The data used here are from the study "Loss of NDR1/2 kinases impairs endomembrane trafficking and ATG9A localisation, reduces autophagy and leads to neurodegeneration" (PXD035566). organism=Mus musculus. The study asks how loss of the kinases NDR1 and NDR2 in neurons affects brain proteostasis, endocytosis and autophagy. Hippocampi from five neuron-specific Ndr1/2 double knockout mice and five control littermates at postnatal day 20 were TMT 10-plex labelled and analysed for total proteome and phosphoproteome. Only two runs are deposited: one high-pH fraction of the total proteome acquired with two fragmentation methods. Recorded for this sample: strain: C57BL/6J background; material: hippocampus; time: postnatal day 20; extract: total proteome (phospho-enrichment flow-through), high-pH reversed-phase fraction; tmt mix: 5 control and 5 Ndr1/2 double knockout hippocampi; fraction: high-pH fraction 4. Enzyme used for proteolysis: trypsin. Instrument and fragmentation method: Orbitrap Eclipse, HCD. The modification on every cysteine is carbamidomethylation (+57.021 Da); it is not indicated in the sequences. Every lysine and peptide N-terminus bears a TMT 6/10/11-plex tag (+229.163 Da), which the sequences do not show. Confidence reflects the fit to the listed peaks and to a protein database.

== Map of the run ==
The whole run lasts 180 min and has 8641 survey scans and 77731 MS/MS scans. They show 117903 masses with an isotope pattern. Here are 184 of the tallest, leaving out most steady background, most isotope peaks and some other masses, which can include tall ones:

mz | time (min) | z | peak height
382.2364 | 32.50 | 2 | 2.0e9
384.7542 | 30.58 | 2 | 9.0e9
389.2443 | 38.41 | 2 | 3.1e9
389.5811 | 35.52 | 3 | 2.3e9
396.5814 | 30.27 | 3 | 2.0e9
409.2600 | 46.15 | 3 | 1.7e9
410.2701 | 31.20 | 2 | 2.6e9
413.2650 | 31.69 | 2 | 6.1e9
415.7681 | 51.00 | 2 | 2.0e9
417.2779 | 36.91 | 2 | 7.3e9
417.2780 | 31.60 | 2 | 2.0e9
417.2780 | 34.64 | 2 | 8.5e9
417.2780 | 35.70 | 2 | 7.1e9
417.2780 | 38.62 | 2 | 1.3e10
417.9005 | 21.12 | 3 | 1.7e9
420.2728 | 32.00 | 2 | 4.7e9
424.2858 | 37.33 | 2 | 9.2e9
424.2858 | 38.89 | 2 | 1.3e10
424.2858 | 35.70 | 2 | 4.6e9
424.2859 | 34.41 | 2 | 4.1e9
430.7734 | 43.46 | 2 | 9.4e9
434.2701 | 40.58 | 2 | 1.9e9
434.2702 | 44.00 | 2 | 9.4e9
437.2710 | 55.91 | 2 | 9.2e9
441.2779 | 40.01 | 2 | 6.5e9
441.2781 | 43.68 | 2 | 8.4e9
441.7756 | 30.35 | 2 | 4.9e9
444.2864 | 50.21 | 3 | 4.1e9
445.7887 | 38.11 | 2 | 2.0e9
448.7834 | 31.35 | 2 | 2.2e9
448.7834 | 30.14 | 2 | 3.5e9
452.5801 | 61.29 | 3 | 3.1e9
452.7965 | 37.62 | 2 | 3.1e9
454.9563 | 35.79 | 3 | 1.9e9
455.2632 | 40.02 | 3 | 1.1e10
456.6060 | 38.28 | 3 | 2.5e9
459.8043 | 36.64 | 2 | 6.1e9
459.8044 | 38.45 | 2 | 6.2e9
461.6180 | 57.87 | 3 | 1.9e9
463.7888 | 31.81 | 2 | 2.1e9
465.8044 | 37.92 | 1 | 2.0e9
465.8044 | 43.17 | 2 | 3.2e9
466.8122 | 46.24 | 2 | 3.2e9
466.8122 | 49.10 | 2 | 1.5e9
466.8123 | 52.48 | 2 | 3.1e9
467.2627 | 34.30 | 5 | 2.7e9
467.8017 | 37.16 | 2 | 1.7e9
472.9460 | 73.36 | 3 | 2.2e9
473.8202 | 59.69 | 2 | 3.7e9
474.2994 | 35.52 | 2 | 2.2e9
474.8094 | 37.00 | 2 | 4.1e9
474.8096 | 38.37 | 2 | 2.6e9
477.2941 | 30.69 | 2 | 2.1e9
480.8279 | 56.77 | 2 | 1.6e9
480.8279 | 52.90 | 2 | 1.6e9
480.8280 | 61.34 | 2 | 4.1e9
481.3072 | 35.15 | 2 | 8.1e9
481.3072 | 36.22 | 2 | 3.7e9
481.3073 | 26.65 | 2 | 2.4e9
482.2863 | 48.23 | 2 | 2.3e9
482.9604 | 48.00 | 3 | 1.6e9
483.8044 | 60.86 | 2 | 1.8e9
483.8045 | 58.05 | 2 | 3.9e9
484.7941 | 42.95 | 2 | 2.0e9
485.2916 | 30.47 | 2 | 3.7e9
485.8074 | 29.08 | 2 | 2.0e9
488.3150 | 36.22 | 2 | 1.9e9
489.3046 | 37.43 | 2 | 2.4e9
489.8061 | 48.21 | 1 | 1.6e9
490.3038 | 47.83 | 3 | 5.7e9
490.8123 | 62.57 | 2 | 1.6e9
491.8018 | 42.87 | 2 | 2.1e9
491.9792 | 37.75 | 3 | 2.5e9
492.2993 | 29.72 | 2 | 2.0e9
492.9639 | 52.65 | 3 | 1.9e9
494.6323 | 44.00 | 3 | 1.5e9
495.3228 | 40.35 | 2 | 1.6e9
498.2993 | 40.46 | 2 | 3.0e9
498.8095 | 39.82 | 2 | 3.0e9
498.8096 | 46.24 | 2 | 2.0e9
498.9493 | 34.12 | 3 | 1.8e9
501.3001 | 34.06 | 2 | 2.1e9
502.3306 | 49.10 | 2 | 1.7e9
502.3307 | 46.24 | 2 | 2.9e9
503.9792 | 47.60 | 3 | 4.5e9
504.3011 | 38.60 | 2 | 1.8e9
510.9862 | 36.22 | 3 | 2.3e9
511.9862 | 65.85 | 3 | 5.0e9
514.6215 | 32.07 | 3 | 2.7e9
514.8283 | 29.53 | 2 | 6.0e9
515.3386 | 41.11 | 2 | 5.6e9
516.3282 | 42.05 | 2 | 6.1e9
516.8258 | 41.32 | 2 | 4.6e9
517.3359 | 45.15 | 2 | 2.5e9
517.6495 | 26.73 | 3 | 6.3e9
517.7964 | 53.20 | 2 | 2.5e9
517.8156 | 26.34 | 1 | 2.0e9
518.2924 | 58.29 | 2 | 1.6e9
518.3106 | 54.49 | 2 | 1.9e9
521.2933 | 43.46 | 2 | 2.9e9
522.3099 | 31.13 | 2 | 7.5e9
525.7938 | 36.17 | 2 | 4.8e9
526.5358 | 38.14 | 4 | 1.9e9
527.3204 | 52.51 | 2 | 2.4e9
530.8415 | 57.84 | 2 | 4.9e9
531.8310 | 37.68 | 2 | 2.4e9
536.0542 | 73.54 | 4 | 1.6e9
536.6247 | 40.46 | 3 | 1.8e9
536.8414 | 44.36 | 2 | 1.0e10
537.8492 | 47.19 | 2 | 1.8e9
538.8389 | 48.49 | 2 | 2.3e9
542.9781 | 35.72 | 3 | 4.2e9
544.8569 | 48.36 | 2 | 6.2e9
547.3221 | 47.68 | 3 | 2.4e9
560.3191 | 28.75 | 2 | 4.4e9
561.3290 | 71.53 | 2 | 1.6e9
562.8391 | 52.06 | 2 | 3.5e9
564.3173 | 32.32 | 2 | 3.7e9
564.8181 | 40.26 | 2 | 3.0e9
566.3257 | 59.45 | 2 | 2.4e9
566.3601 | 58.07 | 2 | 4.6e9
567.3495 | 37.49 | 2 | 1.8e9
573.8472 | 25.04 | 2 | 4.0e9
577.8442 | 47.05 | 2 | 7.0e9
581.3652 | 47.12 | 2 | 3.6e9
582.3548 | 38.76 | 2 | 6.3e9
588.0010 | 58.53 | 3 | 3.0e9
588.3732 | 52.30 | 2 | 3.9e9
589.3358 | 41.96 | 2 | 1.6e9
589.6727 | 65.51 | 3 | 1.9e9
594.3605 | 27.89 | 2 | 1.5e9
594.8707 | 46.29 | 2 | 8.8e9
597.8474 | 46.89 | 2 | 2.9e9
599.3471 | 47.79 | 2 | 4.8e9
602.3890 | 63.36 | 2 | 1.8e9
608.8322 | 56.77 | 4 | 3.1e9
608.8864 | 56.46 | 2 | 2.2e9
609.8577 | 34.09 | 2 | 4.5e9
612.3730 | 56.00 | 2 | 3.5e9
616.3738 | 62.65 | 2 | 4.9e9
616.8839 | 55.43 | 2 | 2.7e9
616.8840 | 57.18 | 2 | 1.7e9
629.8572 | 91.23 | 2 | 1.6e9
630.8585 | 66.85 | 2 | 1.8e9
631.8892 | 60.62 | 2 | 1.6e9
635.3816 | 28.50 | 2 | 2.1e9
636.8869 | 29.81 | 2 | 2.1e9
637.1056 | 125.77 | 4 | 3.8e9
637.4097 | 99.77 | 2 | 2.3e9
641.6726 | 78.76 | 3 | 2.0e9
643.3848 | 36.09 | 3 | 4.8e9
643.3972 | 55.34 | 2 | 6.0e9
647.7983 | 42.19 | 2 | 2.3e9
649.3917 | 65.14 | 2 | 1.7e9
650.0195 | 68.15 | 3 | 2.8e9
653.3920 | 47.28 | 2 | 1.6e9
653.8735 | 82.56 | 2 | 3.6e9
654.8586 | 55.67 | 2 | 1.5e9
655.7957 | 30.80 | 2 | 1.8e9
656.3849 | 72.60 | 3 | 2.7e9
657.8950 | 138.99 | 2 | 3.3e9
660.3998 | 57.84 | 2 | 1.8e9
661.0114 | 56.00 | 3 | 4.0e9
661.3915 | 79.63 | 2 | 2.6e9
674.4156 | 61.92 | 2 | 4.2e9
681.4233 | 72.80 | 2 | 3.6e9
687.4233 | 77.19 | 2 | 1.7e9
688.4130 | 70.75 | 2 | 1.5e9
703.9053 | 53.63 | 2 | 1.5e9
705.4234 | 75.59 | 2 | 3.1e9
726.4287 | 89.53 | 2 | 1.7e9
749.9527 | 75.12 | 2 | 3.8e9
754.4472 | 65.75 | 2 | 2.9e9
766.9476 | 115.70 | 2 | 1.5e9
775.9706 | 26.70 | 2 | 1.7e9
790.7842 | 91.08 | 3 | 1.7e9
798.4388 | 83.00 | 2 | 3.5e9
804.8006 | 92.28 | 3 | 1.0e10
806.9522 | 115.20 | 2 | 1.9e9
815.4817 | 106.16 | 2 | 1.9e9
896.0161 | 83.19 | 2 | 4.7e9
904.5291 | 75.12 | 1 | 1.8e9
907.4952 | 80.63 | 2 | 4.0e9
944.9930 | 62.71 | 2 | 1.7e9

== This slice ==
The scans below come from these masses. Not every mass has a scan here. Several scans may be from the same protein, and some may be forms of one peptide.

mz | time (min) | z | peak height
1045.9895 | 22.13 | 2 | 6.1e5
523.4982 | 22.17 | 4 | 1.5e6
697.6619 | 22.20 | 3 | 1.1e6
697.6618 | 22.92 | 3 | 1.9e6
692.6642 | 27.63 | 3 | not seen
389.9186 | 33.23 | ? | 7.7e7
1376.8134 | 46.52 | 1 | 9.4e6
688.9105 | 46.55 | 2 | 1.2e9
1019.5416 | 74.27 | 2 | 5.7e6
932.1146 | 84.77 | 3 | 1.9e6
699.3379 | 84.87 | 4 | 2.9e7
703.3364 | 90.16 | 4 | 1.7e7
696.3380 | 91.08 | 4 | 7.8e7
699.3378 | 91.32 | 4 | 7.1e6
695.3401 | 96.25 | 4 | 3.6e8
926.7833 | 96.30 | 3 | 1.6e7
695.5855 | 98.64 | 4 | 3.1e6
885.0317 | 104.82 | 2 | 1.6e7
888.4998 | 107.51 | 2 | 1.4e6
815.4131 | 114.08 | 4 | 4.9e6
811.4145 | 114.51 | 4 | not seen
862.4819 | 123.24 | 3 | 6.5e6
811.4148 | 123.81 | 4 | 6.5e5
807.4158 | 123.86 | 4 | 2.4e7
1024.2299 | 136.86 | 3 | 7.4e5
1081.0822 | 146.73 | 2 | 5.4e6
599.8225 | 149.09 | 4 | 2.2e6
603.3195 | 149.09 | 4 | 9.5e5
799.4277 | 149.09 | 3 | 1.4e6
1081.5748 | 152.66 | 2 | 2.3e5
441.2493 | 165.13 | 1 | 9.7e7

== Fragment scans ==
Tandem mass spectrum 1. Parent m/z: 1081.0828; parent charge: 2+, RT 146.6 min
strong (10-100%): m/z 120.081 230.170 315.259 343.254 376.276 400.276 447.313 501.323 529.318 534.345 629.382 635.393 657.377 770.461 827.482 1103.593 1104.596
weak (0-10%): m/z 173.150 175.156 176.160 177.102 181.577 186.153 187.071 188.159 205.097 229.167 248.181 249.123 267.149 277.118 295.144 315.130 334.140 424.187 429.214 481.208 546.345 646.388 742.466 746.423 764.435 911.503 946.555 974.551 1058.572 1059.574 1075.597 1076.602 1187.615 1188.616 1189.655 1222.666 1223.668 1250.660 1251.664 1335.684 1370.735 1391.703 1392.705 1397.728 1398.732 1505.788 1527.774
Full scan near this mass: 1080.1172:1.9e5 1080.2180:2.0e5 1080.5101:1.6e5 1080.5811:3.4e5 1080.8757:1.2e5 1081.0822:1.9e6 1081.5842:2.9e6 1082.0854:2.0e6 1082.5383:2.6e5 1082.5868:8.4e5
Call: LGEQLGFEFFETSAK
Chance of being right: 0.99
Labelled peaks:
230.170 → intact tag
529.318 → b(3)
657.377 → b(4)
376.276 → y(1)
343.254 → b(1)
315.259 → a(1)
501.323 → a(3)
827.482 → b(6)
629.382 → a(4)
635.393 → y(4)
534.345 → y(3)
120.081 → Imm-F
447.313 → y(2)
400.276 → b(2)
1104.596 → b(8) iso1
770.461 → b(5)
1103.593 → b(8)
742.466 → a(5)
1251.664 → b(9) iso1
946.555 → a(7)
974.551 → b(7)
277.118 → FE internal
764.435 → y(5)
1059.574 → y(7) iso1
911.503 → y(6)
1058.572 → y(7)
1250.660 → b(9)
334.140 → GFE internal
315.130 → GEQ internal
1076.602 → a(8) iso1
1075.597 → a(8)
177.102 → GF-CO internal
1391.703 → y(10)
1188.616 → y(8) iso1
249.123 → FE-CO internal
205.097 → GF internal
424.187 → FEF internal
1187.615 → y(8)
1222.666 → a(9)
746.423 → y(5)-H2O
187.071 → GE internal
267.149 → FF-CO internal
1397.728 → b(10)
295.144 → FF internal
481.208 → GFEF internal

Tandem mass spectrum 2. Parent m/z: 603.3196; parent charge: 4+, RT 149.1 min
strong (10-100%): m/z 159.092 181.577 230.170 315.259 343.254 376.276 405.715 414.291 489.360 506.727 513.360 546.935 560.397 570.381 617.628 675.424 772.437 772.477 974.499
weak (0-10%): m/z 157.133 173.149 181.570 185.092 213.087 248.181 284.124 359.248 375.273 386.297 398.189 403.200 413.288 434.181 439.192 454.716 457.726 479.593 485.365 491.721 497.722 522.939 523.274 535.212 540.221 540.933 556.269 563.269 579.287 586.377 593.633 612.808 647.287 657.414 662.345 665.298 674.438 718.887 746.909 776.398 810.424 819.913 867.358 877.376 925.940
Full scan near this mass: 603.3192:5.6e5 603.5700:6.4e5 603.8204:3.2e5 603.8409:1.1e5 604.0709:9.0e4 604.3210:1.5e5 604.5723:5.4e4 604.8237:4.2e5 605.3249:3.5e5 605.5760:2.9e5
Call: unknown

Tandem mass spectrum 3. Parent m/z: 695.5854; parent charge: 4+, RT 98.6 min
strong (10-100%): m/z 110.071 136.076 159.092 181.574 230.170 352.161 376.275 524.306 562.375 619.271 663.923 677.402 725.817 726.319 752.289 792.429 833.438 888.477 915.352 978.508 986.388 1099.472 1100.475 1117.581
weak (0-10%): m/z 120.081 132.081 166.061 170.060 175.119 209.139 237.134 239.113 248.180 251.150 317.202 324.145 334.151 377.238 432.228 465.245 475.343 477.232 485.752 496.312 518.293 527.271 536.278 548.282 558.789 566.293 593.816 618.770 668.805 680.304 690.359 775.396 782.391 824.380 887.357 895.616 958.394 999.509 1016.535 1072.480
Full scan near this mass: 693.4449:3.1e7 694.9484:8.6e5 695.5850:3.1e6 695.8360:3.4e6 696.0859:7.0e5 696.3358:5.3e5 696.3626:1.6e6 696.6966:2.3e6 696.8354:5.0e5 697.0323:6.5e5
Call: SCCDYALHVDITHWN[Deamidated]DSVK
Chance of being right: 0.99
Labelled peaks:
110.071 → Imm-H
752.289 → b(4)
159.092 → Imm-W
230.170 → intact tag
376.275 → y(1)
986.388 → b(6)
792.429 → y(5)
562.375 → y(3)
1100.475 → b(16)-H2O²⁺
1099.472 → b(7)
677.402 → y(4)
726.319 → b(10)²⁺ iso1
136.076 → Imm-Y
915.352 → b(5)
725.817 → b(10)²⁺
978.508 → y(6)
352.161 → HVD internal
619.271 → b(8)²⁺ iso1
209.139 → HV-CO internal
475.343 → y(2)
775.396 → y(5)-NH3
618.770 → b(8)²⁺
237.134 → HV internal
477.232 → b(2)
958.394 → a(6)
251.150 → LH internal
465.245 → LHVD internal
239.113 → TH internal
317.202 → b(1)
887.357 → a(5)
324.145 → HW internal

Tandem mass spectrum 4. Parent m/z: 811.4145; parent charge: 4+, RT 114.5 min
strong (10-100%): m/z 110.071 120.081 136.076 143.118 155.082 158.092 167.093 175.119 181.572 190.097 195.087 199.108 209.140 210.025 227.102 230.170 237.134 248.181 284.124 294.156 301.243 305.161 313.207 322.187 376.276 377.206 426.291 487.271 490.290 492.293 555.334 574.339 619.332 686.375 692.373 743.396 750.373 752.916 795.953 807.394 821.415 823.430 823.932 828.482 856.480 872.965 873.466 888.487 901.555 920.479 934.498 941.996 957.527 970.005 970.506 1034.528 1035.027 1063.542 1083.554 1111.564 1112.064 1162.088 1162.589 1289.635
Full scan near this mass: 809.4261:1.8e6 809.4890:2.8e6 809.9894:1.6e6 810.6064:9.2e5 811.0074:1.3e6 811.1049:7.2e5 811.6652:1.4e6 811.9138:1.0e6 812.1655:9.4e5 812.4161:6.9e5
Call: M[Oxidation]LEMGITGPEGHVLSRPEELEAEAVFR
Chance of being right: 0.99
Labelled peaks:
743.396 → b(5)-CH4SO
230.170 → intact tag
110.071 → Imm-H
807.394 → b(5)
555.334 → b(3)-CH4SO
175.119 → y(1)
823.932 → y(14)²⁺ iso1
1289.635 → y(11)
619.332 → b(3)
873.466 → y(15)²⁺ iso1
970.506 → y(17)²⁺ iso1
1112.064 → y(20)²⁺ iso1
686.375 → b(4)-CH4SO
492.293 → y(4)
120.081 → Imm-F
823.430 → y(14)²⁺
692.373 → y(6)
872.965 → y(15)²⁺
970.005 → y(17)²⁺
305.161 → y(2)-NH3
490.290 → b(2)
856.480 → b(6)-CH4SO
1035.027 → y(18)²⁺ iso1
294.156 → GHV internal
750.373 → b(4)
1111.564 → y(20)²⁺
284.124 → GPE internal
377.206 → b(1)
1063.542 → y(9)
934.498 → y(8)
426.291 → b(2)-CH4SO
158.092 → y(1)-NH3
821.415 → y(7)
957.527 → b(7)-CH4SO
920.479 → b(6)
322.187 → y(2)
1162.088 → y(21)²⁺
1034.528 → y(18)²⁺

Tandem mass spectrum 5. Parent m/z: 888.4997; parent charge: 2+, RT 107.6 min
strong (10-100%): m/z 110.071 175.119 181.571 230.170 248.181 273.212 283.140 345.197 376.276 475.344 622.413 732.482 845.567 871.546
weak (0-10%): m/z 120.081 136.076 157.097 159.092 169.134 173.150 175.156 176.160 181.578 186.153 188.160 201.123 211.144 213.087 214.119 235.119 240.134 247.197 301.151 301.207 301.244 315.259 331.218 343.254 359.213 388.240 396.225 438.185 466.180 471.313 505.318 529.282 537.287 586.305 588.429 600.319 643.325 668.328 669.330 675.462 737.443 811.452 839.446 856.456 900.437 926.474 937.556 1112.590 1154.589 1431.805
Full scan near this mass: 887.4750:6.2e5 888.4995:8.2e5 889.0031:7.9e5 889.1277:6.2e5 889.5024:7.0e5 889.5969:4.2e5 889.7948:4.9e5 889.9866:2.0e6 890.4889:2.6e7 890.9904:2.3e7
Call: DPSGGPVSLDFVK
Chance of being right: 0.99
Labelled peaks:
230.170 → intact tag
376.276 → y(1)
345.197 → b(1)
475.344 → y(2)
622.413 → y(3)
1154.589 → b(10)
643.325 → b(5)
937.556 → y(6)
120.081 → Imm-F
1431.805 → y(12)
811.452 → a(7)
586.305 → b(4)
737.443 → y(4)
529.282 → b(3)
839.446 → b(7)
926.474 → b(8)

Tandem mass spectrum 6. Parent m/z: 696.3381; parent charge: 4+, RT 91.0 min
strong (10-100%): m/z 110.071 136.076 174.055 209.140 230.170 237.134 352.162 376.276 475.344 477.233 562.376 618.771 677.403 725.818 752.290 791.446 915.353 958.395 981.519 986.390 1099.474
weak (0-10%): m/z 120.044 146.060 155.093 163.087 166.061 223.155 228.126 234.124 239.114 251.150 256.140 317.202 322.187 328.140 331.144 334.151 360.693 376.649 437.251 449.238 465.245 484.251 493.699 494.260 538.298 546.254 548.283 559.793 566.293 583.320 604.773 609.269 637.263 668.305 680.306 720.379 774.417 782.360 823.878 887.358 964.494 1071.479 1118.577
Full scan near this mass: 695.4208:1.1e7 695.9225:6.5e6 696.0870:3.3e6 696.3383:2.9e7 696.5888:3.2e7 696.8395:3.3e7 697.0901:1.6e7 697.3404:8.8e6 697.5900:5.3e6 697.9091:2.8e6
Against scan 3, the neutral mass is about 3.01 Da heavier. Shared peaks include that scan's b(6), b(7), b(8)²⁺, b(10)²⁺, y(1), y(2), y(3) and y(4). Shifted by that mass: scan 3's y(6) to 981.519.
Call: SCCDYALHVDITHW[Trp->Kynurenin]NDSVK
Chance of being right: 0.90
Labelled peaks:
752.290 → b(4)
110.071 → Imm-H
986.390 → b(6)
376.276 → y(1)
1099.474 → b(7)
562.376 → y(3)
915.353 → b(5)
791.446 → y(5)
136.076 → Imm-Y
230.170 → intact tag
725.818 → b(10)²⁺
677.403 → y(4)
475.344 → y(2)
352.162 → HVD internal
209.140 → HV-CO internal
618.771 → b(8)²⁺
981.519 → y(6)
958.395 → a(6)
477.233 → b(2)
237.134 → HV internal
251.150 → LH internal
887.358 → a(5)
465.245 → LHVD internal
964.494 → y(6)-NH3
1071.479 → a(7)
328.140 → HW[Trp->Kynurenin] internal
637.263 → b(3)
774.417 → y(5)-NH3
239.114 → TH internal
317.202 → b(1)
823.878 → b(12)-H2O²⁺
559.793 → y(7)²⁺
1118.577 → y(7)
322.187 → ALH internal
609.269 → a(3)
668.305 → b(9)²⁺
782.360 → b(11)²⁺
223.155 → LH-CO internal
449.238 → a(2)

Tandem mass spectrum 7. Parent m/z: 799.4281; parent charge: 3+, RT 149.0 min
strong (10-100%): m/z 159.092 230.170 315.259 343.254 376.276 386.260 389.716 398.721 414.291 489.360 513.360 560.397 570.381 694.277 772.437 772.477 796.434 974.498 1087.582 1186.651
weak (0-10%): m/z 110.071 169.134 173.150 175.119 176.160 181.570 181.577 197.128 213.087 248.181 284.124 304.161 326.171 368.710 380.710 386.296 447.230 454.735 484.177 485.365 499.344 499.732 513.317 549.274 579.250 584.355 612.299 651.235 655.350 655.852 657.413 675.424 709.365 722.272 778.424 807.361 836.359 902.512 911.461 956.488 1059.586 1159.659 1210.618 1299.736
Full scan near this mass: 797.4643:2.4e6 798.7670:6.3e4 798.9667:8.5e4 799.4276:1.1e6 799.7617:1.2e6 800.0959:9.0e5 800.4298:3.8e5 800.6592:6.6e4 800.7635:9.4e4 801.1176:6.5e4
Call: IAVGSDSDLVIWDPDALK + an aluminium ion in place of three protons (+23.958 Da) (site open)
Chance of being right: 0.90
Labelled peaks:
376.276 → y(1)
974.498 → b(8)
230.170 → intact tag
414.291 → b(2)
489.360 → y(2)
772.477 → y(5)
513.360 → b(3)
560.397 → y(3)
343.254 → b(1)
1087.582 → b(9)
159.092 → Imm-W
315.259 → a(1)
772.437 → b(6)
570.381 → b(4)
1186.651 → b(10)
675.424 → y(4)
657.413 → b(5)
655.852 → y(9)²⁺ iso1
911.461 → y(6)
956.488 → b(8)-H2O
213.087 → PD internal
655.350 → y(9)²⁺
485.365 → a(3)
284.124 → PDA internal
386.296 → a(2)
447.230 → y(6)-H2O²⁺
549.274 → y(7)²⁺
1299.736 → b(11)
1210.618 → y(8)
1059.586 → a(9)

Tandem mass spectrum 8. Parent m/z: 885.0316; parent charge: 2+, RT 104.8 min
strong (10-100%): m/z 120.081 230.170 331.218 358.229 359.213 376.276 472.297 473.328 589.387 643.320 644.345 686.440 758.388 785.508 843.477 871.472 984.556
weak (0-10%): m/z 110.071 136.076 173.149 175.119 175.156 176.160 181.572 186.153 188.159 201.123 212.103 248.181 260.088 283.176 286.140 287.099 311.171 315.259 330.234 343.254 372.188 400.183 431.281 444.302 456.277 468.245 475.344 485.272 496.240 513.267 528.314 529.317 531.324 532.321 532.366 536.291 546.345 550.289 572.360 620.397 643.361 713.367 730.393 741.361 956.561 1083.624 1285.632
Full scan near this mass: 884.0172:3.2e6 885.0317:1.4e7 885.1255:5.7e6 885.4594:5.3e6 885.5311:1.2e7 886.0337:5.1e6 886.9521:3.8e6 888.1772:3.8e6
Call: Q[Deamidated]IGDNLIVPGGVK
Chance of being right: 0.99
Labelled peaks:
230.170 → intact tag
686.440 → y(5)
758.388 → b(5)
359.213 → b(1)
644.345 → b(4)
871.472 → b(6)
376.276 → y(1)
331.218 → a(1)
843.477 → a(6)
984.556 → b(7)
472.297 → b(2)
785.508 → y(6)
589.387 → y(4)
532.366 → y(3)
529.317 → b(3)
730.393 → a(5)
444.302 → a(2)
400.183 → IGDN internal
956.561 → a(7)
1083.624 → b(8)
475.344 → y(2)
212.103 → PGG internal
287.099 → GDN internal
311.171 → VPGG internal
572.360 → y(4)-NH3
741.361 → b(5)-NH3
286.140 → IGD internal

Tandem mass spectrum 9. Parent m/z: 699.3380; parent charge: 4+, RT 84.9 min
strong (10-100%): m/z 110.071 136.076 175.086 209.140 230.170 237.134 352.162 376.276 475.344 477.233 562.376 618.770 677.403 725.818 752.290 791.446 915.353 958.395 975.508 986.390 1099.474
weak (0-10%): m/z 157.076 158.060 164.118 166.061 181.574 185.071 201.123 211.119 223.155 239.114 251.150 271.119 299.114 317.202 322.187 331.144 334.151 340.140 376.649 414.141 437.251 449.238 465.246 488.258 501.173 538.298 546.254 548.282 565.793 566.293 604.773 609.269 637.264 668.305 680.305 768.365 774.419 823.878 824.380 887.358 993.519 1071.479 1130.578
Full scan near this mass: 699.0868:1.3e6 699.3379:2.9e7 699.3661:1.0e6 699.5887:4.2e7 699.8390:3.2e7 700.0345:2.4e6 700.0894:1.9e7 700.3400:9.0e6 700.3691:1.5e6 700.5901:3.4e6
Relative to scan 6, this peptide measures about 12.00 Da heavier. The peaks in common include that scan's b(8)²⁺, b(9)²⁺, b(10)²⁺, y(1), y(2), y(3), y(4) and y(5). Moved by the same mass, divided by the ion's charge: scan 6's y(6) to 993.519, y(7) to 1130.578, y(7)²⁺ to 565.793.
Call: SCCDYALHVDITHW[Oxidation]NDSVK
Chance of being right: 0.90
Labelled peaks:
110.071 → Imm-H
752.290 → b(4)
986.390 → b(6)
376.276 → y(1)
1099.474 → b(7)
915.353 → b(5)
562.376 → y(3)
136.076 → Imm-Y
791.446 → y(5)
725.818 → b(10)²⁺
230.170 → intact tag
677.403 → y(4)
475.344 → y(2)
352.162 → HVD internal
209.140 → HV-CO internal
618.770 → b(8)²⁺
477.233 → b(2)
958.395 → a(6)
975.508 → y(6)-H2O
237.134 → HV internal
993.519 → y(6)
887.358 → a(5)
465.246 → LHVD internal
340.140 → HW[Oxidation] internal
251.150 → LH internal
1071.479 → a(7)
488.258 → y(6)-H2O²⁺
239.114 → TH internal
637.264 → b(3)
774.419 → y(5)-NH3
317.202 → b(1)
824.380 → b(12)-H2O²⁺ iso1
668.305 → b(9)²⁺
823.878 → b(12)-H2O²⁺
1130.578 → y(7)
565.793 → y(7)²⁺
609.269 → a(3)
322.187 → ALH internal
223.155 → LH-CO internal
211.119 → TH-CO internal
449.238 → a(2)

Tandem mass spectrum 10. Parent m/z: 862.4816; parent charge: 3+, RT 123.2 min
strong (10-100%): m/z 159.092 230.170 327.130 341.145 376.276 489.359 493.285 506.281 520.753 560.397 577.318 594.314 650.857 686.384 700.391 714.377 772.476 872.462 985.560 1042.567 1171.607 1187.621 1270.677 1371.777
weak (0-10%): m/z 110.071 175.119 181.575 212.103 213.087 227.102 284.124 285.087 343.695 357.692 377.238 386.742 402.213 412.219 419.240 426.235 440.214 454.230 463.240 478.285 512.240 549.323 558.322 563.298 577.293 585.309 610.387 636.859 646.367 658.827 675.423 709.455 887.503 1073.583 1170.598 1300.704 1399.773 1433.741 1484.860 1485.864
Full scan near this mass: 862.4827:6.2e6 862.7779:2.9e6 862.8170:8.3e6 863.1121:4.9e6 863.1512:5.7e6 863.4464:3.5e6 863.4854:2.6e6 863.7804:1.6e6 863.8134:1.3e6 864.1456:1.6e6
Against scan 7, this peptide measures about 189.16 Da heavier. The peaks in common include that scan's y(1), y(2), y(3), y(4) and y(5).
Call: GRIAVGSDSDLVIWDPDALK
Chance of being right: 0.99
Labelled peaks:
594.314 → b(10)²⁺
772.476 → y(5)
1187.621 → b(10)
560.397 → y(3)
376.276 → y(1)
650.857 → b(11)²⁺
230.170 → intact tag
493.285 → b(8)²⁺
489.359 → y(2)
700.391 → b(12)²⁺
159.092 → Imm-W
985.560 → b(8)
1371.777 → a(12)
1300.704 → b(11)
675.423 → y(4)
887.503 → y(6)
610.387 → b(4)-NH3
213.087 → DP internal
284.124 → PDA internal
1399.773 → b(12)
1170.598 → b(10)-NH3
1073.583 → y(7)
709.455 → b(5)-NH3
386.742 → y(5)²⁺
585.309 → b(10)-H2O²⁺
Another precursor seems to contribute: FEAHPNDLYVEGLPENIPFR/3 at m/z 862.78, with y(1) 175.119, y(3) 419.240, b(2) 506.281, b(3) 577.318, y(5) 646.367, b(4) 714.377, y(7) 872.462, y(9) 1042.567, y(10) 1171.607, y(11) 1270.677, y(12) 1433.741

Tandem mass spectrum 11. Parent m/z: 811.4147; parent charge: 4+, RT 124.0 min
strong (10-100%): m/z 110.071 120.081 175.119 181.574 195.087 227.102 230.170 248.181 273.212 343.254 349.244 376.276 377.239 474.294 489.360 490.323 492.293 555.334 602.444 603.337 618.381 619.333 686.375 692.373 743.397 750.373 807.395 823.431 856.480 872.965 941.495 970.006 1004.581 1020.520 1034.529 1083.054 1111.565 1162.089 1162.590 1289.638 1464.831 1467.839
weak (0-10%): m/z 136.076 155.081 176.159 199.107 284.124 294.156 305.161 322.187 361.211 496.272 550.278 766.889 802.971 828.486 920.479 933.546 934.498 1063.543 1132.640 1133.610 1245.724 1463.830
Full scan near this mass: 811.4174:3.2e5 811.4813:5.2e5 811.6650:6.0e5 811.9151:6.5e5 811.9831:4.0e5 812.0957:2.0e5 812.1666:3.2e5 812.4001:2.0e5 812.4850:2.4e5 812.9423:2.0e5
Same precursor as scan 4, but 10 min later. A modification may sit on another residue here, which would move the fragments between the two sites. The peaks in common include that scan's y(9), y(11), y(14)²⁺, y(15)²⁺, y(17)²⁺, y(18)²⁺, y(20)²⁺ and y(21)²⁺.
Call: MLEM[Oxidation]GITGPEGHVLSRPEELEAEAVFR
Chance of being right: 0.98
Labelled peaks:
230.170 → intact tag
110.071 → Imm-H
807.395 → b(5)
743.397 → b(5)-CH4SO
1162.590 → y(21)²⁺ iso1
175.119 → y(1)
872.965 → y(15)²⁺
970.006 → y(17)²⁺
823.431 → y(14)²⁺
1111.565 → y(20)²⁺
1289.638 → y(11)
603.337 → b(3)
492.293 → y(4)
120.081 → Imm-F
1162.089 → y(21)²⁺
1083.054 → y(19)²⁺
941.495 → y(16)²⁺
686.375 → b(4)-CH4SO
856.480 → b(6)-CH4SO
195.087 → GH internal
692.373 → y(6)
474.294 → b(2)
1034.529 → y(18)²⁺
750.373 → b(4)
227.102 → PE internal
361.211 → b(1)
284.124 → GPE internal
199.107 → PE-CO internal
305.161 → y(2)-NH3
934.498 → y(8)
1063.543 → y(9)
920.479 → b(6)
766.889 → y(13)²⁺
294.156 → GHV internal
322.187 → y(2)
155.081 → GP internal

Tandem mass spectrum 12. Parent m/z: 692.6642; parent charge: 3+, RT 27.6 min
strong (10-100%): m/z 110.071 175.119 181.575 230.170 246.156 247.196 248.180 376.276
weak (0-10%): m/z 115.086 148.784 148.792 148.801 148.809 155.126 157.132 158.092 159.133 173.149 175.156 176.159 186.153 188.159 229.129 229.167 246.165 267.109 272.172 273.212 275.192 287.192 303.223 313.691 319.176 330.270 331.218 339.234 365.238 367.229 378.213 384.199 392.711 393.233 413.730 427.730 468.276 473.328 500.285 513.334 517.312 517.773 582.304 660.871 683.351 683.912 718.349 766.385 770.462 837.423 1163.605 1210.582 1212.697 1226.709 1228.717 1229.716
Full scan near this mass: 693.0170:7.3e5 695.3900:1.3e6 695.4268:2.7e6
Call: MRHEAPMQM[Oxidation]ASAQDAR as its M+1 isotope
Chance of being right: 0.60
Alternative assignments: MRHEAPM[Oxidation]QMASAQDAR as its M+1 isotope [0.25]
Positional isomers that this scan does not fully resolve.
Labelled peaks, taking the likeliest candidate:
230.170 → intact tag
246.156 → y(2)
110.071 → Imm-H
175.119 → y(1)
319.176 → b(3)-NH3²⁺
158.092 → y(1)-NH3
766.385 → b(4)-NH3
718.349 → y(7)
229.129 → y(2)-NH3
837.423 → b(5)-NH3
500.285 → b(2)-NH3
517.312 → b(2)
427.730 → b(5)²⁺

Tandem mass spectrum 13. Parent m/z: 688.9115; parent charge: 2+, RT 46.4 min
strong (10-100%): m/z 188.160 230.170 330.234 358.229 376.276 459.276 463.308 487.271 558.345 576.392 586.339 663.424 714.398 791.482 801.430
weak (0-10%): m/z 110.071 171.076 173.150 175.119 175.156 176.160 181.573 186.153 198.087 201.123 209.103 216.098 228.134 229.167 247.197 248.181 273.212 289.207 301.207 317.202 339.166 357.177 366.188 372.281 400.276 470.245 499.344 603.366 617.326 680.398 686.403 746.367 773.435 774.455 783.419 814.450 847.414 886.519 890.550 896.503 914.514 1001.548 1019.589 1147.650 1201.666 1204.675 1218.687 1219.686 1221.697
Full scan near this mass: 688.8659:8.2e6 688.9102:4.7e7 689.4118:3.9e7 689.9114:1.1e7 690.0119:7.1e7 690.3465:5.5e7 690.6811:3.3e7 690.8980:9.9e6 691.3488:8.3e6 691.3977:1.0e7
Call: QEVQSLSK
Chance of being right: 0.99
Labelled peaks:
230.170 → intact tag
487.271 → b(2)
358.229 → b(1)
586.339 → b(3)
714.398 → b(4)
330.234 → a(1)
463.308 → y(2)
459.276 → a(2)
663.424 → y(4)
376.276 → y(1)
801.430 → b(5)
558.345 → a(3)
791.482 → y(5)
576.392 → y(3)
890.550 → y(6)
783.419 → b(5)-H2O
686.403 → a(4)
1019.589 → y(7)
773.435 → a(5)
774.455 → y(5)-NH3
914.514 → b(6)
886.519 → a(6)
896.503 → b(6)-H2O
1001.548 → b(7)
228.134 → VQ internal
201.123 → SL internal
339.166 → EVQ-H2O internal
357.177 → EVQ internal
470.245 → b(2)-NH3
198.087 → QS-H2O internal
216.098 → QS internal
680.398 → precursor-NH3²⁺

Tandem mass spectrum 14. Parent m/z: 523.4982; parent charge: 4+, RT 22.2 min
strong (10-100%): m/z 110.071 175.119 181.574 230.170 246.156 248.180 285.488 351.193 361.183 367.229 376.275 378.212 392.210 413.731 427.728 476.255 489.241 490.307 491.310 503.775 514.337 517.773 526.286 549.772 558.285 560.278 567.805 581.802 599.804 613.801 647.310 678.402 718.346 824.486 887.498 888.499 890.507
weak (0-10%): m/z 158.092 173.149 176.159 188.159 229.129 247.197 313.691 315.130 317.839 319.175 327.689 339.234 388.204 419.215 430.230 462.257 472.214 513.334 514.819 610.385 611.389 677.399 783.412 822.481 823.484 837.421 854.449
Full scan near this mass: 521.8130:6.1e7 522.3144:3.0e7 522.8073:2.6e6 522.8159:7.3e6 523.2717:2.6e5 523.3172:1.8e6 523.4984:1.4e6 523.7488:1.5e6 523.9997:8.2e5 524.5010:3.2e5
Call: MRHEAPM[Oxidation]QM[Oxidation]ASAQDAR
Chance of being right: 0.99
Labelled peaks:
427.728 → b(5)²⁺
246.156 → y(2)
230.170 → intact tag
549.772 → b(7)²⁺
647.310 → y(6)
392.210 → b(4)²⁺
476.255 → b(6)²⁺
175.119 → y(1)
718.346 → y(7)
560.278 → y(5)
613.801 → b(8)²⁺
110.071 → Imm-H
489.241 → y(4)
285.488 → b(5)³⁺
361.183 → y(3)
229.129 → y(2)-NH3
158.092 → y(1)-NH3
317.839 → b(6)³⁺
327.689 → b(3)²⁺
472.214 → y(4)-NH3
419.215 → b(5)-NH3²⁺
854.449 → b(5)
319.175 → b(3)-NH3²⁺
837.421 → b(5)-NH3
315.130 → AQD internal
783.412 → b(4)

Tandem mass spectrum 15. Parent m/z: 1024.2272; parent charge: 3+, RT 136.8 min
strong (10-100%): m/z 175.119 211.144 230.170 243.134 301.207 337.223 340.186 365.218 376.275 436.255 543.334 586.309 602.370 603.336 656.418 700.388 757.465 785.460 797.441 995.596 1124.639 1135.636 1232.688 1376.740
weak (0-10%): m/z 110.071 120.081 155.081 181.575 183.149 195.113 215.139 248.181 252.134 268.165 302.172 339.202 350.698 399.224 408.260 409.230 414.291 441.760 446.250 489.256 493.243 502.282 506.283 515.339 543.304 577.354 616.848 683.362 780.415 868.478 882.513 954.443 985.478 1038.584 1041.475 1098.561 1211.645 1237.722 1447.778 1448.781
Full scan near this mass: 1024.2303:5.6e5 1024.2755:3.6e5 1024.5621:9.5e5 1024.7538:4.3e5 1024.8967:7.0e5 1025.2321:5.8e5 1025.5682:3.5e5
Call: ALELEPLELEGSLAGSPPGLAPPPPPHR
Chance of being right: 0.99
Labelled peaks:
785.460 → b(5)
797.441 → y(7)
543.334 → b(3)
1124.639 → b(8)
230.170 → intact tag
340.186 → LEP internal
656.418 → b(4)
1232.688 → y(12)
603.336 → y(5)
700.388 → y(6)
1135.636 → y(11)
995.596 → b(7)
301.207 → b(1)
365.218 → PPGL internal
1376.740 → y(14)
436.255 → PPGLA internal
586.309 → y(5)-NH3
211.144 → PL internal
175.119 → y(1)
243.134 → LE internal
757.465 → a(5)
414.291 → b(2)
506.283 → y(4)
868.478 → y(8)
489.256 → y(4)-NH3
183.149 → PL-CO internal
683.362 → y(6)-NH3
268.165 → PGL internal
252.134 → PPG internal
780.415 → y(7)-NH3
1448.781 → b(27)²⁺
616.848 → y(12)²⁺
882.513 → b(6)
1447.778 → y(15)
399.224 → y(7)²⁺
155.081 → PG internal
1237.722 → b(9)
339.202 → PGLA internal
1038.584 → y(10)
195.113 → PP internal
110.071 → Imm-H
350.698 → y(6)²⁺
215.139 → LE-CO internal
302.172 → y(5)²⁺
515.339 → a(3)
409.230 → y(3)

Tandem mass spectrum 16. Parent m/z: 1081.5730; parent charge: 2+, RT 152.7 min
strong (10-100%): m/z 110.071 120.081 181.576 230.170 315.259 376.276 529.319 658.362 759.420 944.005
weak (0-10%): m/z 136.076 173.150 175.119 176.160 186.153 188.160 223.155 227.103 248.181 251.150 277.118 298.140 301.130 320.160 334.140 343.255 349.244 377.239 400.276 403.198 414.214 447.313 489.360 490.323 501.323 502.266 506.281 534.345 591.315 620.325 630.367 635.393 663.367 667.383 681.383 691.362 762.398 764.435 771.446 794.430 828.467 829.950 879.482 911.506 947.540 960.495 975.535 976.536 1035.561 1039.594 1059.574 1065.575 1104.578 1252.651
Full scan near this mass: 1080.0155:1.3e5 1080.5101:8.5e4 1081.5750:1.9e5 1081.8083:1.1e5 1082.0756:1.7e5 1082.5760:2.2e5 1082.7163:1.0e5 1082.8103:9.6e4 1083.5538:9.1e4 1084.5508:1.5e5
Compared with scan 1, the neutral mass is about 0.98 Da heavier. Shared peaks include that scan's b(2), b(3), y(1), y(2), y(3), y(4), y(5) and y(6). Shifted by that mass: scan 1's b(4) to 658.362, b(5) to 771.446, b(6) to 828.467, b(7) to 975.535, b(8) to 1104.578.
Call: LGEQ[Deamidated]LGFEFFETSAK
Chance of being right: 0.99
Labelled peaks:
230.170 → intact tag
376.276 → y(1)
120.081 → Imm-F
658.362 → b(4)
529.319 → b(3)
315.259 → a(1)
828.467 → b(6)
343.255 → b(1)
447.313 → y(2)
1104.578 → b(8)
771.446 → b(5)
630.367 → a(4)
635.393 → y(4)
534.345 → y(3)
501.323 → a(3)
947.540 → a(7)
400.276 → b(2)
976.536 → b(7) iso1
975.535 → b(7)
334.140 → GFE internal
911.506 → y(6)
764.435 → y(5)

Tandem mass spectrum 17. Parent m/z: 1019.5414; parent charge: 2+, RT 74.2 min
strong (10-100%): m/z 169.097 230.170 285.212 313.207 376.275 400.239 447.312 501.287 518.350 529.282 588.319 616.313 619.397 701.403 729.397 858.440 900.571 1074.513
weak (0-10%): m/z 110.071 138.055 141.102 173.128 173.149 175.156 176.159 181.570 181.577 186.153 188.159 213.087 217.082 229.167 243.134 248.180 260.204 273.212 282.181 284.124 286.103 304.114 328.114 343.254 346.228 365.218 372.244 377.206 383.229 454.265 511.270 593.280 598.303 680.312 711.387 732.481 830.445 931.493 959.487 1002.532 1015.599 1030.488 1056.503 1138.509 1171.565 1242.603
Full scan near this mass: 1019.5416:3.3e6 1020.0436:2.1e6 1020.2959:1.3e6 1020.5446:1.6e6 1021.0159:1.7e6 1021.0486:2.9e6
Call: M[Oxidation]SESLETDPAITAAK
Chance of being right: 0.99
Labelled peaks:
230.170 → intact tag
1074.513 → b(8)-CH4SO
376.275 → y(1)
616.313 → b(4)-CH4SO
900.571 → y(7)
529.282 → b(3)-CH4SO
447.312 → y(2)
619.397 → y(4)
858.440 → b(6)-CH4SO
518.350 → y(3)
729.397 → b(5)-CH4SO
400.239 → b(2)-CH4SO
732.481 → y(5)
282.181 → PAI internal
1242.603 → b(10)-CH4SO
284.124 → DPA internal
959.487 → b(7)-CH4SO
377.206 → b(1)
680.312 → b(4)
286.103 → SES-H2O internal
304.114 → SES internal
593.280 → b(3)
383.229 → PAIT internal
1138.509 → b(8)
1015.599 → y(8)
1171.565 → b(9)-CH4SO
454.265 → PAITA internal

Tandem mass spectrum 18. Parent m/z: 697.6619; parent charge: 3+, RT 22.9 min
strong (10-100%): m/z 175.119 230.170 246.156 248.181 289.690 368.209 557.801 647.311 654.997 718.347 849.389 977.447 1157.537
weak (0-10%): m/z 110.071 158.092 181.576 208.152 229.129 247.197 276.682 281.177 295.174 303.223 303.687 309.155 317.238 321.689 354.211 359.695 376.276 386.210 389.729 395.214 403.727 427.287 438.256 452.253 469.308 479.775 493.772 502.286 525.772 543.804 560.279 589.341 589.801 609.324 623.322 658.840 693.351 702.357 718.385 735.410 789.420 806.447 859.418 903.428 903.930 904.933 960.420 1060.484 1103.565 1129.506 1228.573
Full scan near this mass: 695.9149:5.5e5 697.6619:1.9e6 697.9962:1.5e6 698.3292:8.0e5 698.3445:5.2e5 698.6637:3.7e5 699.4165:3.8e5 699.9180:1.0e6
The same neutral mass as scan 14, at another charge. A modification may sit on another residue here, which would move the fragments between the two sites. The peaks in common include that scan's y(1), y(2), y(5), y(6) and y(7).
Call: M[Oxidation]RHEAPM[Oxidation]QMASAQDAR
Chance of being right: 0.90
Labelled peaks:
246.156 → y(2)
230.170 → intact tag
175.119 → y(1)
718.347 → y(7)
1157.537 → y(11)-CH4SO
849.389 → y(8)
647.311 → y(6)
977.447 → y(9)
158.092 → y(1)-NH3
1228.573 → y(12)-CH4SO
1060.484 → y(10)-CH4SO
229.129 → y(2)-NH3
735.410 → b(4)-CH4SO
110.071 → Imm-H
960.420 → y(9)-NH3
806.447 → b(5)-CH4SO
469.308 → b(2)-CH4SO
560.279 → y(5)

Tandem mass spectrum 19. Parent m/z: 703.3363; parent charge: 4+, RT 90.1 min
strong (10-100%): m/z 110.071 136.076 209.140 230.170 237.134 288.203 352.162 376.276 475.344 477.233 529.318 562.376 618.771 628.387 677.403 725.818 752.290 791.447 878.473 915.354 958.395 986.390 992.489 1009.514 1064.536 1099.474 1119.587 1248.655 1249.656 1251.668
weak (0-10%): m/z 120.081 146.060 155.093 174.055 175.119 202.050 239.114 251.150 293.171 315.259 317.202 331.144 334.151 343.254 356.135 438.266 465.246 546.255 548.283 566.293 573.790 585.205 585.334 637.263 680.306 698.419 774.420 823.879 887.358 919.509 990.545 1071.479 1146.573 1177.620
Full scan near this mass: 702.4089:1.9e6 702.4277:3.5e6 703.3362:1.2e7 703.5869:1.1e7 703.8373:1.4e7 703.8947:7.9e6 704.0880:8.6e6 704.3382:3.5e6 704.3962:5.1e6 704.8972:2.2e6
Compared with scan 9, the neutral mass is about 15.99 Da heavier. Recurring here: scan 9's b(7), b(8)²⁺, b(10)²⁺, y(1), y(2), y(3), y(4) and y(5). Shifted by that mass, divided by the ion's charge: scan 9's y(6) to 1009.514, y(7) to 1146.573, y(7)²⁺ to 573.790.
Call: SCCDYALHVDITHW[Dioxidation]NDSVK
Chance of being right: 0.90
Labelled peaks:
752.290 → b(4)
110.071 → Imm-H
986.390 → b(6)
376.276 → y(1)
1099.474 → b(7)
230.170 → intact tag
915.354 → b(5)
562.376 → y(3)
136.076 → Imm-Y
791.447 → y(5)
725.818 → b(10)²⁺
475.344 → y(2)
677.403 → y(4)
352.162 → HVD internal
209.140 → HV-CO internal
1009.514 → y(6)
237.134 → HV internal
958.395 → a(6)
477.233 → b(2)
992.489 → y(6)-NH3
618.771 → b(8)²⁺
251.150 → LH internal
465.246 → LHVD internal
887.358 → a(5)
573.790 → y(7)²⁺
239.114 → TH internal
1071.479 → a(7)
317.202 → b(1)
637.263 → b(3)
1146.573 → y(7)
823.879 → b(12)-H2O²⁺
356.135 → HW[Dioxidation] internal
774.420 → y(5)-NH3
585.205 → HW[Dioxidation]ND internal

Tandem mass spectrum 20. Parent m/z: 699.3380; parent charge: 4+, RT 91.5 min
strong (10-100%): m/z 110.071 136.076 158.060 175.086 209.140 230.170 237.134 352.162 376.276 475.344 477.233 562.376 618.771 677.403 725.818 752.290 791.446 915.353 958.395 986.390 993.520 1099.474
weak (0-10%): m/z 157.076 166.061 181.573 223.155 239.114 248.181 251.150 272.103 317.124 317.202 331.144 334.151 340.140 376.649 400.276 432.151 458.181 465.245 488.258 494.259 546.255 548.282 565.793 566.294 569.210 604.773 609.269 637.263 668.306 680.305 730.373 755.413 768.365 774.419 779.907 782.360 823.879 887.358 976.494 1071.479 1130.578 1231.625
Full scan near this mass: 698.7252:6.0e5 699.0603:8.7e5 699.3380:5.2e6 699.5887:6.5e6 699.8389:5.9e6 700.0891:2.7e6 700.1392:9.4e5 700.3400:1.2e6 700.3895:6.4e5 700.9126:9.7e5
The same precursor as scan 9, but 7 min later. Recurring here: that scan's y(1), y(2), y(3), y(4), y(5), y(6), y(7) and y(7)²⁺.
Call: SCCDYALHVDITHW[Oxidation]NDSVK
Chance of being right: 0.90
Labelled peaks:
110.071 → Imm-H
752.290 → b(4)
986.390 → b(6)
376.276 → y(1)
1099.474 → b(7)
562.376 → y(3)
915.353 → b(5)
230.170 → intact tag
136.076 → Imm-Y
791.446 → y(5)
725.818 → b(10)²⁺
677.403 → y(4)
475.344 → y(2)
993.520 → y(6)
618.771 → b(8)²⁺
352.162 → HVD internal
209.140 → HV-CO internal
477.233 → b(2)
958.395 → a(6)
237.134 → HV internal
887.358 → a(5)
251.150 → LH internal
465.245 → LHVD internal
823.879 → b(12)-H2O²⁺
1071.479 → a(7)
565.793 → y(7)²⁺
340.140 → HW[Oxidation] internal
774.419 → y(5)-NH3
637.263 → b(3)
317.202 → b(1)
239.114 → TH internal
668.306 → b(9)²⁺
1130.578 → y(7)
609.269 → a(3)
317.124 → W[Oxidation]N internal
488.258 → y(6)-H2O²⁺
569.210 → HW[Oxidation]ND internal
730.373 → y(10)²⁺
223.155 → LH-CO internal
976.494 → y(6)-NH3
779.907 → y(11)²⁺
782.360 → b(11)²⁺
432.151 → W[Oxidation]ND internal
1231.625 → y(8)

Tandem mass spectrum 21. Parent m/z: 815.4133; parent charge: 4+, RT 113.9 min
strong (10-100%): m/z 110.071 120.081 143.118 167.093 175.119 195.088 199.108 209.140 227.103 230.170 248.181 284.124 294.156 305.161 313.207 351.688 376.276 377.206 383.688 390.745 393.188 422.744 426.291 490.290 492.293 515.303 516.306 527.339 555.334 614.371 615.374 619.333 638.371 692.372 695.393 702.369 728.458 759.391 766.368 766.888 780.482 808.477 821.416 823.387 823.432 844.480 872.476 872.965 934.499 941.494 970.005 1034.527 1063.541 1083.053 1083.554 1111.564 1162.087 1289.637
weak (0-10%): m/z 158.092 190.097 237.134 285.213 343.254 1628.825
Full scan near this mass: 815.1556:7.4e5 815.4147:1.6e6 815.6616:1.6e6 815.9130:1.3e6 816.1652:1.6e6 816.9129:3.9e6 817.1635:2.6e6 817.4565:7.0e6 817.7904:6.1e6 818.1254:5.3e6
Compared with scan 11, this peptide measures about 15.99 Da heavier. The peaks in common include scan 11's y(14)²⁺, y(15)²⁺, y(16)²⁺, y(17)²⁺, y(18)²⁺, y(19)²⁺, y(20)²⁺ and y(21)²⁺. Shifted by that mass: scan 11's b(1) to 377.206, b(2) to 490.290, b(3) to 619.333, b(4) to 766.368, b(5) to 823.387.
Call: M[Oxidation]LEM[Oxidation]GITGPEGHVLSRPEELEAEAVFR
Chance of being right: 0.99
Labelled peaks:
230.170 → intact tag
759.391 → b(5)-CH4SO
1289.637 → y(11)
555.334 → b(3)-CH4SO
110.071 → Imm-H
872.965 → y(15)²⁺
619.333 → b(3)
970.005 → y(17)²⁺
175.119 → y(1)
823.432 → y(14)²⁺
492.293 → y(4)
1162.087 → y(21)²⁺
1111.564 → y(20)²⁺
1083.554 → y(19)²⁺ iso1
692.372 → y(6)
823.387 → b(5)
377.206 → b(1)
490.290 → b(2)
195.088 → GH internal
120.081 → Imm-F
426.291 → b(2)-CH4SO
702.369 → b(4)-CH4SO
1083.053 → y(19)²⁺
872.476 → b(6)-CH4SO
941.494 → y(16)²⁺
934.499 → y(8)
1034.527 → y(18)²⁺
227.103 → PE internal
284.124 → GPE internal
305.161 → y(2)-NH3
1063.541 → y(9)
294.156 → GHV internal
766.368 → b(4)
199.108 → PE-CO internal
766.888 → y(13)²⁺
821.416 → y(7)
209.140 → HV-CO internal
167.093 → GH-CO internal
158.092 → y(1)-NH3
237.134 → HV internal
1628.825 → y(14)-NH3

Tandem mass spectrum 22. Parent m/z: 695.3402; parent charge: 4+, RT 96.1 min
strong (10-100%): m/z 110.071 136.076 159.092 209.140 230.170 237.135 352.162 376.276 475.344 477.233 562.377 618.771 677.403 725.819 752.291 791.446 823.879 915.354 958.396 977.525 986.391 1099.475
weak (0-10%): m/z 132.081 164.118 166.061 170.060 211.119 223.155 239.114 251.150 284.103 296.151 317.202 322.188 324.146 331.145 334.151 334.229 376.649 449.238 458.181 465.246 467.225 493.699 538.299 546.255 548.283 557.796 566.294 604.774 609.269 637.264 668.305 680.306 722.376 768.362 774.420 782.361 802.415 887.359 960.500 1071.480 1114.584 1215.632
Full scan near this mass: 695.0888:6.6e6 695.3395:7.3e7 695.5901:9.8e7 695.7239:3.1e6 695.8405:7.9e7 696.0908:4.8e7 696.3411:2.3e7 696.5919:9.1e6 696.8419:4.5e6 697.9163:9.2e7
Relative to scan 3, the neutral mass is about 0.98 Da lighter. The peaks in common include scan 3's b(6), b(7), b(8)²⁺, b(10)²⁺, y(1), y(2), y(3) and y(4). Moved by the same mass: scan 3's y(5) to 791.446, y(6) to 977.525.
Call: SCCDYALHVDITHWNDSVK
Chance of being right: 0.99
Labelled peaks:
110.071 → Imm-H
752.291 → b(4)
986.391 → b(6)
159.092 → Imm-W
1099.475 → b(7)
376.276 → y(1)
562.377 → y(3)
791.446 → y(5)
915.354 → b(5)
725.819 → b(10)²⁺
136.076 → Imm-Y
230.170 → intact tag
677.403 → y(4)
977.525 → y(6)
475.344 → y(2)
618.771 → b(8)²⁺
352.162 → HVD internal
958.396 → a(6)
209.140 → HV-CO internal
477.233 → b(2)
237.135 → HV internal
823.879 → b(12)-H2O²⁺
887.359 → a(5)
465.246 → LHVD internal
251.150 → LH internal
1071.480 → a(7)
774.420 → y(5)-NH3
668.305 → b(9)²⁺
239.114 → TH internal
637.264 → b(3)
317.202 → b(1)
1114.584 → y(7)
557.796 → y(7)²⁺
296.151 → HW-CO internal
782.361 → b(11)²⁺
960.500 → y(6)-NH3
324.146 → HW internal
467.225 → DITH internal
322.188 → ALH internal
609.269 → a(3)
223.155 → LH-CO internal
211.119 → TH-CO internal
1215.632 → y(8)
449.238 → a(2)
722.376 → y(10)²⁺

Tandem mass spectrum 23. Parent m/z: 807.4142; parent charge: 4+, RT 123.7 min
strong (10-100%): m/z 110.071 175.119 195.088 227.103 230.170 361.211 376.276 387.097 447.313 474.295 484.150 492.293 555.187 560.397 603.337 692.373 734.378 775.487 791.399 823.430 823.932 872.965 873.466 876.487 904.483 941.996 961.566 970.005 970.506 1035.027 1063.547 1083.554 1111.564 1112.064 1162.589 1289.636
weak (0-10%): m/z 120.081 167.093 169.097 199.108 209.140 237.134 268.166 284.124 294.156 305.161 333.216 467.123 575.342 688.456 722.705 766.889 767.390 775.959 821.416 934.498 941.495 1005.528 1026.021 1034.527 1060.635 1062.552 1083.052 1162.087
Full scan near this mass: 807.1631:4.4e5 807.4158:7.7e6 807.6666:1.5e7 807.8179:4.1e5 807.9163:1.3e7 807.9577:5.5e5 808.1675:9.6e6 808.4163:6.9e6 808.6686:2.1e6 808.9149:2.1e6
Against scan 4, the neutral mass is about 16.00 Da lighter. The peaks in common include that scan's y(9), y(11), y(14)²⁺, y(15)²⁺, y(17)²⁺, y(18)²⁺, y(20)²⁺ and y(21)²⁺. Shifted by that mass: scan 4's b(1) to 361.211, b(2) to 474.295, b(3) to 603.337, b(4) to 734.378, b(5) to 791.399.
Call: MLEMGITGPEGHVLSRPEELEAEAVFR
Chance of being right: 0.99
Labelled peaks:
791.399 → b(5)
603.337 → b(3)
970.506 → y(17)²⁺ iso1
873.466 → y(15)²⁺ iso1
734.378 → b(4)
1112.064 → y(20)²⁺ iso1
823.932 → y(14)²⁺ iso1
1083.554 → y(19)²⁺ iso1
1289.636 → y(11)
904.483 → b(6)
361.211 → b(1)
823.430 → y(14)²⁺
474.295 → b(2)
175.119 → y(1)
872.965 → y(15)²⁺
230.170 → intact tag
492.293 → y(4)
110.071 → Imm-H
970.005 → y(17)²⁺
941.996 → y(16)²⁺ iso1
1035.027 → y(18)²⁺ iso1
876.487 → a(6)
227.103 → PE internal
195.088 → GH internal
692.373 → y(6)
1063.547 → y(9)
1111.564 → y(20)²⁺
305.161 → y(2)-NH3
1083.052 → y(19)²⁺
934.498 → y(8)
1005.528 → b(7)
767.390 → y(13)²⁺ iso1
575.342 → a(3)
941.495 → y(16)²⁺
1062.552 → b(8)
1162.087 → y(21)²⁺
199.108 → PE-CO internal
1034.527 → y(18)²⁺
167.093 → GH-CO internal
120.081 → Imm-F
284.124 → GPE internal
294.156 → GHV internal
821.416 → y(7)
766.889 → y(13)²⁺
333.216 → a(1)
209.140 → HV-CO internal
1026.021 → y(18)-NH3²⁺
237.134 → HV internal

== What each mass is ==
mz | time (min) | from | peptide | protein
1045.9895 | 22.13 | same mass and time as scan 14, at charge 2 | MRHEAPM[Oxidation]QM[Oxidation]ASAQDAR | Rab3c
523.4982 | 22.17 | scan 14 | MRHEAPM[Oxidation]QM[Oxidation]ASAQDAR | Rab3c
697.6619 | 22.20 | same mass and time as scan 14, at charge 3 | MRHEAPM[Oxidation]QM[Oxidation]ASAQDAR | Rab3c
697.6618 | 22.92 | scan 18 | M[Oxidation]RHEAPM[Oxidation]QMASAQDAR | Rab3c
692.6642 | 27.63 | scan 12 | MRHEAPMQM[Oxidation]ASAQDAR as its M+1 isotope (site uncertain) | Rab3c
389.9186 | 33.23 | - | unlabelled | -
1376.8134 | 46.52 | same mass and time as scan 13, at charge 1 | QEVQSLSK | Dpysl3
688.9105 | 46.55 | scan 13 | QEVQSLSK | Dpysl3
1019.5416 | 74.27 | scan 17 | M[Oxidation]SESLETDPAITAAK | Rab3c
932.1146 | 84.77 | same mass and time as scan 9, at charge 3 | SCCDYALHVDITHW[Oxidation]NDSVK | Dpysl3
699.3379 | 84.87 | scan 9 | SCCDYALHVDITHW[Oxidation]NDSVK | Dpysl3
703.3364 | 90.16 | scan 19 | SCCDYALHVDITHW[Dioxidation]NDSVK | Dpysl3
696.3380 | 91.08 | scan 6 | SCCDYALHVDITHW[Trp->Kynurenin]NDSVK | Dpysl3
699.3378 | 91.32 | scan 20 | SCCDYALHVDITHW[Oxidation]NDSVK | Dpysl3
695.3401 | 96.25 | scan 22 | SCCDYALHVDITHWNDSVK | Dpysl3
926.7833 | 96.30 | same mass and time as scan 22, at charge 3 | SCCDYALHVDITHWNDSVK | Dpysl3
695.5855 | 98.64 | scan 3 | SCCDYALHVDITHWN[Deamidated]DSVK | Dpysl3
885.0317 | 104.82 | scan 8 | Q[Deamidated]IGDNLIVPGGVK | Dpysl3
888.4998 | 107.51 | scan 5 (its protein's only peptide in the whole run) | DPSGGPVSLDFVK | Sardh (rests on one peptide)
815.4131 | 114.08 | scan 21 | M[Oxidation]LEM[Oxidation]GITGPEGHVLSRPEELEAEAVFR | Dpysl3
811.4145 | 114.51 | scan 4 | M[Oxidation]LEMGITGPEGHVLSRPEELEAEAVFR | Dpysl3
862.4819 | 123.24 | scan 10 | GRIAVGSDSDLVIWDPDALK | Dpysl3
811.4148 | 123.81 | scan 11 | MLEM[Oxidation]GITGPEGHVLSRPEELEAEAVFR | Dpysl3
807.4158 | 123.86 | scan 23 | MLEMGITGPEGHVLSRPEELEAEAVFR | Dpysl3
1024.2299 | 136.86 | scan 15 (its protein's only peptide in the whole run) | ALELEPLELEGSLAGSPPGLAPPPPPHR | Prr7 (rests on one peptide)
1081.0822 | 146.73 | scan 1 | LGEQLGFEFFETSAK | Rab3c
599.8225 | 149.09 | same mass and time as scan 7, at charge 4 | IAVGSDSDLVIWDPDALK plus an aluminium ion in place of three protons (+23.958 Da), site not determined | Dpysl3
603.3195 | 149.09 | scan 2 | unlabelled | -
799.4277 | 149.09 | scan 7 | IAVGSDSDLVIWDPDALK, carrying an aluminium ion in place of three protons (+23.958 Da) at an undetermined site | Dpysl3
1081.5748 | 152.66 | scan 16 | LGEQ[Deamidated]LGFEFFETSAK | Rab3c
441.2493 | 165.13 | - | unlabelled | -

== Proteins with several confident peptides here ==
- Scans 1, 12, 14, 16, 17 and 18: 3 peptides of Ras-related protein Rab-3C (Rab3c, P62823). These scans cover residues 1-16, 161-175 and 195-209 of its 227 residues.
- Scans 3, 4, 6, 7, 8, 9, 10, 11, 13, 19, 20, 21, 22 and 23: 6 peptides of Dihydropyrimidinase-related protein 3 (Dpysl3, Q62188). These scans cover residues 44-56, 131-157, 212-238 and 399-418 of its 570 residues.